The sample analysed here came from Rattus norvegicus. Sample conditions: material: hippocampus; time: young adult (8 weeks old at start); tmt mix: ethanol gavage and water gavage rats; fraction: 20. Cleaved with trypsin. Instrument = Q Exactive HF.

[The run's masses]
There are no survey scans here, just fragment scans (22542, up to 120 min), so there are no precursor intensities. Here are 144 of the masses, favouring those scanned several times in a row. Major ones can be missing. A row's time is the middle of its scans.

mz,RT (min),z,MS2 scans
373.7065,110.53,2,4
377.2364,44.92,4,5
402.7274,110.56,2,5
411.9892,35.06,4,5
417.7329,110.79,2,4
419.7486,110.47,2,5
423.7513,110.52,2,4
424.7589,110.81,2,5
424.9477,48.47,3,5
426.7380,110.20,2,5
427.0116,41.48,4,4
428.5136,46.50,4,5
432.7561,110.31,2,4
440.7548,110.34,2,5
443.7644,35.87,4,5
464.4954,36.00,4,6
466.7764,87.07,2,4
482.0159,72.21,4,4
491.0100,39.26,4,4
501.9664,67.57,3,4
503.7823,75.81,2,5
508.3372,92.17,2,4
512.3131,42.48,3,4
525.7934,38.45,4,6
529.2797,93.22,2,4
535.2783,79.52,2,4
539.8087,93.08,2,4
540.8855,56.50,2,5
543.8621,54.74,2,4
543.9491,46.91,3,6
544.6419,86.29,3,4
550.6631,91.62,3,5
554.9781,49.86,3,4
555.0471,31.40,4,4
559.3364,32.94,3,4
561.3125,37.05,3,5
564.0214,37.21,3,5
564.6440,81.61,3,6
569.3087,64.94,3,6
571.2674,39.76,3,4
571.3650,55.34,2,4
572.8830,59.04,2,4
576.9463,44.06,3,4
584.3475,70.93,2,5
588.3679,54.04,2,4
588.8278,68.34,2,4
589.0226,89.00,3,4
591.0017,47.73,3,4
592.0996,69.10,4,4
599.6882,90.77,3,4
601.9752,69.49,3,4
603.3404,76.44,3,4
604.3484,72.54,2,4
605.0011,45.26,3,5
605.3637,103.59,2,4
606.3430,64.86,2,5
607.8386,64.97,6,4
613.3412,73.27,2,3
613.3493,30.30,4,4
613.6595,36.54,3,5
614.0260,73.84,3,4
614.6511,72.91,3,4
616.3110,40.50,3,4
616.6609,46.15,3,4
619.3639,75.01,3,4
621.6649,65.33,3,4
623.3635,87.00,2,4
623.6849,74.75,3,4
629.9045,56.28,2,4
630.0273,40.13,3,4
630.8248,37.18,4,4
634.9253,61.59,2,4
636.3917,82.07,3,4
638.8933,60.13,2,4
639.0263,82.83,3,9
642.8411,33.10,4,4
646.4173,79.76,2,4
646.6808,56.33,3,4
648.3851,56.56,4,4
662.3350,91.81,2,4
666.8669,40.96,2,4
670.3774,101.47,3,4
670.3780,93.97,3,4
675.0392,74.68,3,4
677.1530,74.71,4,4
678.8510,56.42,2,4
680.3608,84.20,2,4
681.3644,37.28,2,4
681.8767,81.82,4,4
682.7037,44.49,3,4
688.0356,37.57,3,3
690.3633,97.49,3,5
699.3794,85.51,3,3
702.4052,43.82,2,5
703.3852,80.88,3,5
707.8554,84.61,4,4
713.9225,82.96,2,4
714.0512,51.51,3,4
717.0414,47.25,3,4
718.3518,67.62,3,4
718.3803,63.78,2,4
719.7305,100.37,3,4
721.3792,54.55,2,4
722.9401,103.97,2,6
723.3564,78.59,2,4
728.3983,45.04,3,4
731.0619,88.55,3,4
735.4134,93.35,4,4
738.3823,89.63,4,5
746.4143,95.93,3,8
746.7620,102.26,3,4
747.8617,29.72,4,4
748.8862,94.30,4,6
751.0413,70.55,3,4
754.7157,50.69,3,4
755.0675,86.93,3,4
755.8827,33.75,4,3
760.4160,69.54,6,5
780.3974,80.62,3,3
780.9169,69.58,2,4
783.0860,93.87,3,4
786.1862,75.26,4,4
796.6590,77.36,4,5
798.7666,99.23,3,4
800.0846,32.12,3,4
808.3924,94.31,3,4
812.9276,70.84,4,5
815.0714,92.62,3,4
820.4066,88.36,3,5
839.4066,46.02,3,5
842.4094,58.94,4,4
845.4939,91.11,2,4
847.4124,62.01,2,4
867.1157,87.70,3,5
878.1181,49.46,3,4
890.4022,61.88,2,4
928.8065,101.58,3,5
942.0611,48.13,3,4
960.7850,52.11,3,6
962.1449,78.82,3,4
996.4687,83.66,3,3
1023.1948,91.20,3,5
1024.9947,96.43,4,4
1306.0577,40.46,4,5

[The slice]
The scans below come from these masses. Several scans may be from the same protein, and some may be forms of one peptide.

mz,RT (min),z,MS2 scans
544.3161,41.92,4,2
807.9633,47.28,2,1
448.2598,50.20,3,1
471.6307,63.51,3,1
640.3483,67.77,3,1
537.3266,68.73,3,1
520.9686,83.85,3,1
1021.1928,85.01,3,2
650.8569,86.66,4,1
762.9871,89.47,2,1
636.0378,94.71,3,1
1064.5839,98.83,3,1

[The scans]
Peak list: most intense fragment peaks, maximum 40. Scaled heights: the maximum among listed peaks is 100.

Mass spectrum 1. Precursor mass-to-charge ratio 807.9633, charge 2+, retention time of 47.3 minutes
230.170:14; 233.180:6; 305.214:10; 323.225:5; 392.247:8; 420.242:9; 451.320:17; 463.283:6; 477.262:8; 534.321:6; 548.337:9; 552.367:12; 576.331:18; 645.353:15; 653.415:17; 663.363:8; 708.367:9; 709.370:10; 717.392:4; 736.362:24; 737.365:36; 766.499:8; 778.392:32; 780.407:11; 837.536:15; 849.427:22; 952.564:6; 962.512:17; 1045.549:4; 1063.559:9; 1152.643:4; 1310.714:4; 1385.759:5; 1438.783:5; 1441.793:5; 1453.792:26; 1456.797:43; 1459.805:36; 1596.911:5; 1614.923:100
Annotation: 451.320 [y1 +K(tmtpro)], 552.367 [y2 +T], 653.415 [y3 +T], 766.499 [y4 +L], 837.536 [y5 +A], 952.564 [y6 +D], 1152.643 [y8 +AE], 392.247 [b1 +(tmtpro)-S], 463.283 [b2 +A], 534.321 [b3 +A], 663.363 [b4 +E], 778.392 [b5 +D], 849.427 [b6 +A], 962.512 [b7 +L], 1063.559 [b8 +T], 645.353 [b4-H2O], 1045.549 [b8-H2O], 1614.923 [prec], 305.214 [cleaved tag]
Best hit: (tmtpro)-SAAEDALTTK(tmtpro) (99%)
Source protein: Ketimine reductase mu-crystallin (Crym, Q9QYU4)

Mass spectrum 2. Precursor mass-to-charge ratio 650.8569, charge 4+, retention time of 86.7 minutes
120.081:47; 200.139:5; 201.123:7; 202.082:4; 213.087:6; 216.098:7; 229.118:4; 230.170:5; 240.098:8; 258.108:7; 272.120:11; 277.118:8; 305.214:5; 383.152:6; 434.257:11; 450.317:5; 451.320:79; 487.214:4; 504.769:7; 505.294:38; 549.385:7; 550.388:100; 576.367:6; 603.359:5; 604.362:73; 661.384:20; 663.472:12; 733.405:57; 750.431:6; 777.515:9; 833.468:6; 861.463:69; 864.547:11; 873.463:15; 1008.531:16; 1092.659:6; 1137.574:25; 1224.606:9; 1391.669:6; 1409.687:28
Annotation: 451.320 [y1 +K(tmtpro)], 550.388 [y2 +V], 663.472 [y3 +I], 777.515 [y4 +N], 864.547 [y5 +S], 1092.659 [y7 +DL], 434.257 [b1 +(tmtpro)-E], 505.294 [b2 +A], 604.362 [b3 +V], 733.405 [b4 +E], 861.463 [b5 +Q], 1008.531 [b6 +F], 1137.574 [b7 +E], 1224.606 [b8 +S], 1409.687 [b10 +QG], 1391.669 [b10-H2O], 576.367 [a3], 833.468 [a5], 201.123 [int LS], 202.082 [int SN], 216.098 [int SQ], 229.118 [int VE], 240.098 [int EQ-H2O], 258.108 [int EQ], 277.118 [int FE], 120.081 [imm. F], 305.214 [cleaved tag]
Best hit: (tmtpro)-EAVEQFESQGVDLSNIVK(tmtpro) (99%)
Source protein: Armadillo repeat-containing protein 6 (Armc6, A0A9K3Y7P0)

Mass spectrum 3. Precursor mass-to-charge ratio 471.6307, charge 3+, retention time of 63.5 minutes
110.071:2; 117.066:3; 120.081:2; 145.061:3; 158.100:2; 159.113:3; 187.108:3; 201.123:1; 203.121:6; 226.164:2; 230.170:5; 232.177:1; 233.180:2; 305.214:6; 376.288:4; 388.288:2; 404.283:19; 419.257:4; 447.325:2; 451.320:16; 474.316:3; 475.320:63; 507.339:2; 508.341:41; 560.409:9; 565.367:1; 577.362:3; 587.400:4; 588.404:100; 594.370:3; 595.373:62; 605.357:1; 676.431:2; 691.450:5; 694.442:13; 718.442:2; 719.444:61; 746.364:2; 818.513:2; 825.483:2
Annotation: 451.320 [y1 +K(tmtpro)], 226.164 [y1²⁺], 508.341 [y2 +G], 595.373 [y3 +S], 694.442 [y4 +V], 825.483 [y5 +M], 404.283 [b1 +(tmtpro)-V], 475.320 [b2 +A], 588.404 [b3 +I], 719.444 [b4 +M], 818.513 [b5 +V], 577.362 [y3-H2O], 676.431 [y4-H2O], 376.288 [a1], 447.325 [a2], 560.409 [a3], 691.450 [a4], 117.066 [int SG-CO], 145.061 [int SG], 159.113 [int VS-CO], 187.108 [int VS], 305.214 [cleaved tag]
Best hit: (tmtpro)-VAIMVSGK(tmtpro) (99%)
Source protein: ATP-binding cassette, subfamily A (ABC1), member 8a (Abca8a, D3ZCF8)

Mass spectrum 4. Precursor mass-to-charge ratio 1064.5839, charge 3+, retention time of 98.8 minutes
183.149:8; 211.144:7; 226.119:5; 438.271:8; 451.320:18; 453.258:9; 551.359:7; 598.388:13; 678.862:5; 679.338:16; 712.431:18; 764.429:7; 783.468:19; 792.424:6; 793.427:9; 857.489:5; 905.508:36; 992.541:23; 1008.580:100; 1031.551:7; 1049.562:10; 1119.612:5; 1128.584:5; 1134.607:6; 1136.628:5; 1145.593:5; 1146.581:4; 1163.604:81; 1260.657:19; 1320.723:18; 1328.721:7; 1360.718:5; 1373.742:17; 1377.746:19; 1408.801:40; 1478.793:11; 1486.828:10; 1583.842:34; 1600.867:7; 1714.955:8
Annotation: 451.320 [y1 +K(tmtpro)], 598.388 [y2 +F], 712.431 [y3 +N], 783.468 [y4 +A], 1008.580 [y6 +PQ], 1136.628 [y7 +Q], 1320.723 [y9 +PS], 1377.746 [y10 +G], 1478.793 [y11 +T], 679.338 [b3 +(tmtpro)-MEN], 792.424 [b4 +I], 905.508 [b5 +L], 992.541 [b6 +S], 1049.562 [b7 +G], 1163.604 [b8 +N], 1260.657 [b9 +P], 1373.742 [b10 +L], 1486.828 [b11 +L], 1600.867 [b12 +N], 1119.612 [y7-NH3], 1360.718 [y10-NH3], 1031.551 [b7-H2O], 1145.593 [b8-H2O], 1146.581 [b8-NH3], 1583.842 [b12-NH3], 764.429 [a4], 183.149 [int PL-CO], 211.144 [int PL], 226.119 [int QP], 438.271 [int NPLL], 551.359 [int PLLNL]
Best hit: (tmtpro)-MENILSGNPLLNLTGPSQPQANFK(tmtpro) (99%)
Source protein: Spliceosome-associated protein CWC15 homolog (Cwc15, Q5BJP2)

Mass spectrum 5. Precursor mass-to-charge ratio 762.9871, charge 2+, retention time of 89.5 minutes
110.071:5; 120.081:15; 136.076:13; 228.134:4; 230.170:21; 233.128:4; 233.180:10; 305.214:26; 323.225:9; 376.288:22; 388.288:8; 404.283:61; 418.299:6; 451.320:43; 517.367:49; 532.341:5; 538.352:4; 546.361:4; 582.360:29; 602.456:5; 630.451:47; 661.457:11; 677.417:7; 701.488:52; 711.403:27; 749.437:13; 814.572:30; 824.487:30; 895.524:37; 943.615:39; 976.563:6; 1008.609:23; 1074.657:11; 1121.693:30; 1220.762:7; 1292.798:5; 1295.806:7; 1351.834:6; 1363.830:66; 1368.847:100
Annotation: 451.320 [y1 +K(tmtpro)], 582.360 [y2 +M], 711.403 [y3 +E], 824.487 [y4 +L], 895.524 [y5 +A], 1008.609 [y6 +L], 1121.693 [y7 +L], 404.283 [b1 +(tmtpro)-V], 517.367 [b2 +L], 630.451 [b3 +L], 701.488 [b4 +A], 814.572 [b5 +L], 943.615 [b6 +E], 1074.657 [b7 +M], 376.288 [a1], 602.456 [a3], 305.214 [cleaved tag]
Best hit: (tmtpro)-VLLALEMK(tmtpro) (99%)
Source protein: ATP-binding cassette, subfamily A (ABC1), member 8a (Abca8a, D3ZCF8)

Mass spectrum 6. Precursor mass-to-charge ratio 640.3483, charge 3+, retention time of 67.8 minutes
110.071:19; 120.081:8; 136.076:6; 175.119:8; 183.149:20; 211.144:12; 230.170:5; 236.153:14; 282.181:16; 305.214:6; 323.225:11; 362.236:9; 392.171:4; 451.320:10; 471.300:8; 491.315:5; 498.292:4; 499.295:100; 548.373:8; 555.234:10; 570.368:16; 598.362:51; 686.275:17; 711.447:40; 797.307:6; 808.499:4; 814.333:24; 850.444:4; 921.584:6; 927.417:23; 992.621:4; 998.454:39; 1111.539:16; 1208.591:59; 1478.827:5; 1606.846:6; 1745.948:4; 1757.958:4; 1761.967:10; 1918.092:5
Annotation: 175.119 [y1 +R], 392.171 [y3 +GC(cam)], 555.234 [y4 +Y], 686.275 [y5 +M], 814.333 [y6 +Q], 927.417 [y7 +L], 998.454 [y8 +A], 1111.539 [y9 +L], 1208.591 [y10 +P], 362.236 [b1 +(tmtpro)-G], 499.295 [b2 +H], 598.362 [b3 +V], 711.447 [b4 +L], 808.499 [b5 +P], 921.584 [b6 +L], 992.621 [b7 +A], 797.307 [y6-NH3], 471.300 [a2], 570.368 [a3], 183.149 [int LP-CO], 211.144 [int LP], 282.181 [int PLA], 110.071 [imm. H], 136.076 [imm. Y], 305.214 [cleaved tag]
Best hit: (tmtpro)-GHVLPLALQMYGC(cam)R (99%)
Source protein: Pumilio RNA-binding family member 2 (Pum2, A0A0G2K8F9)

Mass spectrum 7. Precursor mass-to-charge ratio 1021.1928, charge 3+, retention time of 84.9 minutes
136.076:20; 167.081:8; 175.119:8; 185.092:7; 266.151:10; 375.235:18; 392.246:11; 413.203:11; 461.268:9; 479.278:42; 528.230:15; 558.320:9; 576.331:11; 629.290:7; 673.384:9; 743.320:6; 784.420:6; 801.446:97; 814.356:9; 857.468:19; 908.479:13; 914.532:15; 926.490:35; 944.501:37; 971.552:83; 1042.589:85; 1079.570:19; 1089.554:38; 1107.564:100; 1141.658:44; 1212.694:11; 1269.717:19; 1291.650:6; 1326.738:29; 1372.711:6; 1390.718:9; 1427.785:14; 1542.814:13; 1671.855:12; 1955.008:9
Annotation: 175.119 [y1 +R], 375.235 [y3 +LS], 801.446 [y7], 914.532 [y8 +L], 971.552 [y9 +G], 1042.589 [y10 +A], 1141.658 [y11 +V], 1212.694 [y12 +A], 1269.717 [y13 +G], 1326.738 [y14 +G], 1427.785 [y15 +T], 1542.814 [y16 +N(deam)], 1671.855 [y17 +E], 1955.008 [y20 +PSV], 392.246 [b1 +(tmtpro)-S], 479.278 [b2 +S], 576.331 [b3 +P], 673.384 [b4 +P], 857.468 [b6 +PS], 944.501 [b7 +S], 1107.564 [b8 +Y], 1291.650 [b10 +PS], 1390.718 [b11 +V], 784.420 [y7-NH3], 461.268 [b2-H2O], 558.320 [b3-H2O], 926.490 [b7-H2O], 1089.554 [b8-H2O], 1372.711 [b11-H2O], 1079.570 [a8], 167.081 [int SP-H2O], 185.092 [int SP], 413.203 [int PSVE], 528.230 [int PSVEN(deam)], 629.290 [int PPPSSY], 136.076 [imm. Y]
Best hit: (tmtpro)-SSPPPSSYPSVEN(deam)TGGAVAGLPLTDLSR (99%)
Source protein: NADH:ubiquinone oxidoreductase subunit V3 (Ndufv3, G3V644)

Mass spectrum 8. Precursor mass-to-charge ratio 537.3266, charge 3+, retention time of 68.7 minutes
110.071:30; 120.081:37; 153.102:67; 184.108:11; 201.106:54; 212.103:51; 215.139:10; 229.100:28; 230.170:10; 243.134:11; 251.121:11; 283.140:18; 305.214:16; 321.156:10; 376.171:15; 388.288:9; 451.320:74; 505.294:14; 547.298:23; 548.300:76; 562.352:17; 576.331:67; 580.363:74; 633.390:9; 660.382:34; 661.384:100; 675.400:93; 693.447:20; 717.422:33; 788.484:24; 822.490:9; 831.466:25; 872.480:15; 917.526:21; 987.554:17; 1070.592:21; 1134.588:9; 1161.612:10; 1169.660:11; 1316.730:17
Annotation: 451.320 [y1 +K(tmtpro)], 580.363 [y2 +E], 693.447 [y3 +L], 822.490 [y4 +E], 505.294 [b2 +(tmtpro)-EA], 576.331 [b3 +A], 675.400 [b4 +V], 788.484 [b5 +L], 917.526 [b6 +E], 562.352 [y2-H2O], 305.214 [cleaved tag]
Best hit: (tmtpro)-EAAVLELEK(tmtpro) (99%)
Source protein: Tyrosine-protein kinase Fer (Fer, P09760)

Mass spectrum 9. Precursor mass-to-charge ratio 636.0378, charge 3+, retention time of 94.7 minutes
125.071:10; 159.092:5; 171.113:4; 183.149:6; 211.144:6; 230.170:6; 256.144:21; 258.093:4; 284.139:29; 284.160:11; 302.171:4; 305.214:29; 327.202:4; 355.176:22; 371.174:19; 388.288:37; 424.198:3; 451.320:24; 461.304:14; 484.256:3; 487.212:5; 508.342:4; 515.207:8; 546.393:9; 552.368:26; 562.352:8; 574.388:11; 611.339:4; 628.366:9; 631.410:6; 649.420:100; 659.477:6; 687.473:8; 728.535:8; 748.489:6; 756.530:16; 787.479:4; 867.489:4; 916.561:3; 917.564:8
Annotation: 451.320 [y1 +K(tmtpro)], 552.368 [y2 +T], 649.420 [y3 +P], 748.489 [y4 +V], 302.171 [b3 +STL], 628.366 [b6 +LNV], 631.410 [y3-H2O], 284.160 [b3-H2O], 611.339 [b6-NH3], 867.489 [b9-H2O], 327.202 [int LNV], 305.214 [cleaved tag]
Best hit: STLLNVLSGLC(cam)VPTK(tmtpro) (90%)
Source protein: ATP-binding cassette, subfamily A (ABC1), member 8a (Abca8a, D3ZCF8)

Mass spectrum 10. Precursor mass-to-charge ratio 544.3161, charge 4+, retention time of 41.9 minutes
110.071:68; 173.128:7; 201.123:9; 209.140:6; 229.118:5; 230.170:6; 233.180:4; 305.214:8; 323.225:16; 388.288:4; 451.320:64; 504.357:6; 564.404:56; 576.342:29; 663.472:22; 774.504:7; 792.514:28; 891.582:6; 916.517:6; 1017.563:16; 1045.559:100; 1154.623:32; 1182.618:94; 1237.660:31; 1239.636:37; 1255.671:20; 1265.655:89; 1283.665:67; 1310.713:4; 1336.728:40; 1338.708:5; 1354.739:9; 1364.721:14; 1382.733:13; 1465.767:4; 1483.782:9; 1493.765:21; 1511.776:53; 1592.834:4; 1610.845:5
Annotation: 451.320 [y1 +K(tmtpro)], 564.404 [y2 +L], 663.472 [y3 +V], 792.514 [y4 +E], 891.582 [y5 +V], 576.342 [b2 +(tmtpro)-RD], 916.517 [b6], 1045.559 [b7 +E], 1182.618 [b8 +H], 1283.665 [b9 +T], 1382.733 [b10 +V], 1511.776 [b11 +E], 1610.845 [b12 +V], 774.504 [y4-H2O], 1265.655 [b9-H2O], 1364.721 [b10-H2O], 1493.765 [b11-H2O], 1592.834 [b12-H2O], 1017.563 [a7], 1154.623 [a8], 1255.671 [a9], 1354.739 [a10], 1483.782 [a11], 173.128 [int TV-CO], 201.123 [int TV], 229.118 [int VE], 110.071 [imm. H], 305.214 [cleaved tag]
Best hit: (tmtpro)-RDPSVGEHTVEVLK(tmtpro) (99%)
Source protein: Alpha-methylacyl-CoA racemase (Amacr, P70473)

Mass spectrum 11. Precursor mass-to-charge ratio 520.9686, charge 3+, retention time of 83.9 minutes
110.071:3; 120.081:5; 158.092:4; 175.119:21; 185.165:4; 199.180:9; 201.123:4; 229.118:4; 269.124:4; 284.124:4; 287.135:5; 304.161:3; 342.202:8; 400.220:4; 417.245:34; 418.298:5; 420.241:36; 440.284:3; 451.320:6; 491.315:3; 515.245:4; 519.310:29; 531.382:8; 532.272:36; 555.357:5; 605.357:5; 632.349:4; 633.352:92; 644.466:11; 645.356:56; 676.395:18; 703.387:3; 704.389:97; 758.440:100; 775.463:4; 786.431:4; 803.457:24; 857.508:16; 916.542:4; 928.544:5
Annotation: 175.119 [y1 +R], 304.161 [y2 +E], 417.245 [y3 +L], 532.272 [y4 +D], 645.356 [y5 +I], 758.440 [y6 +L], 857.508 [y7 +V], 928.544 [y8 +A], 420.241 [b1 +(tmtpro)-D], 519.310 [b2 +V], 633.352 [b3 +N], 704.389 [b4 +A], 803.457 [b5 +V], 916.542 [b6 +L], 158.092 [y1-NH3], 287.135 [y2-NH3], 400.220 [y3-NH3], 515.245 [y4-NH3], 786.431 [b5-NH3], 491.315 [a2], 605.357 [a3], 676.395 [a4], 775.463 [a5], 201.123 [int ID-CO], 229.118 [int ID], 342.202 [int LID]
Best hit: (tmtpro)-DVNAVLIDLER (99%)
Source protein: Double-stranded RNA-specific adenosine deaminase (Adar, P55266)

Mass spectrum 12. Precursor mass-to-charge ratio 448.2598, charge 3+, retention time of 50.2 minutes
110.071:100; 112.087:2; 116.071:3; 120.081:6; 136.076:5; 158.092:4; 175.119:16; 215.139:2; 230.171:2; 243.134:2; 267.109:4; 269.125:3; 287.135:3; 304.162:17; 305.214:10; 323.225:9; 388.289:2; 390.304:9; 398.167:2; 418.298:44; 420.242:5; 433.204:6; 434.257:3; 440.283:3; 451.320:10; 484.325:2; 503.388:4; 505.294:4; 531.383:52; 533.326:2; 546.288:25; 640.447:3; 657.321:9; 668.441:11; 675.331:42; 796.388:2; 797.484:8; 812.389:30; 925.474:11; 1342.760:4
Annotation: 175.119 [y1 +R], 304.162 [y2 +E], 433.204 [y3 +E], 546.288 [y4 +L], 675.331 [y5 +E], 812.389 [y6 +H], 925.474 [y7 +L], 418.298 [b1 +(tmtpro)-L], 531.383 [b2 +L], 668.441 [b3 +H], 797.484 [b4 +E], 158.092 [y1-NH3], 287.135 [y2-NH3], 657.321 [y5-H2O], 390.304 [a1], 503.388 [a2], 640.447 [a3], 1342.760 [prec], 215.139 [int EL-CO], 243.134 [int EL], 267.109 [int HE], 110.071 [imm. H], 112.087 [imm. R-NH3], 305.214 [cleaved tag]
Best hit: (tmtpro)-LLHELEER (99%)
Source protein: Zinc finger protein 536 (Zfp536, A0ABK0M1V5)

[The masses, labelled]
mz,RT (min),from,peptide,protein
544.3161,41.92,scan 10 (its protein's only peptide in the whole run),(tmtpro)-RDPSVGEHTVEVLK(tmtpro),Amacr (rests on one peptide)
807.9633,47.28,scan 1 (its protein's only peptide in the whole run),(tmtpro)-SAAEDALTTK(tmtpro),Crym (rests on one peptide)
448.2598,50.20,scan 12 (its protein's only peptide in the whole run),(tmtpro)-LLHELEER,Zfp536 (rests on one peptide)
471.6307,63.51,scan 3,(tmtpro)-VAIMVSGK(tmtpro),Abca8a
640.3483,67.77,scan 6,(tmtpro)-GHVLPLALQMYGC(cam)R,Pum2
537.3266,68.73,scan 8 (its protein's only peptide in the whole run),(tmtpro)-EAAVLELEK(tmtpro),Fer (rests on one peptide)
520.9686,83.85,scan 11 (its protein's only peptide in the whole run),(tmtpro)-DVNAVLIDLER,Adar (rests on one peptide)
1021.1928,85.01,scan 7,(tmtpro)-SSPPPSSYPSVEN(deam)TGGAVAGLPLTDLSR,Ndufv3
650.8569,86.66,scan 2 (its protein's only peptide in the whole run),(tmtpro)-EAVEQFESQGVDLSNIVK(tmtpro),Armc6 (rests on one peptide)
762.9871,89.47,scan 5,(tmtpro)-VLLALEMK(tmtpro),Abca8a
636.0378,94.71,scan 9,STLLNVLSGLC(cam)VPTK(tmtpro),Abca8a
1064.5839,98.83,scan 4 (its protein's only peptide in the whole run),(tmtpro)-MENILSGNPLLNLTGPSQPQANFK(tmtpro),Cwc15 (rests on one peptide)

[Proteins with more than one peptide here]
- Scans 3, 5 and 9: 3 peptides of ATP-binding cassette, subfamily A (ABC1), member 8a (Abca8a, D3ZCF8). These scans cover residues 529-543, 604-611 and 1491-1498 of its 1624 residues.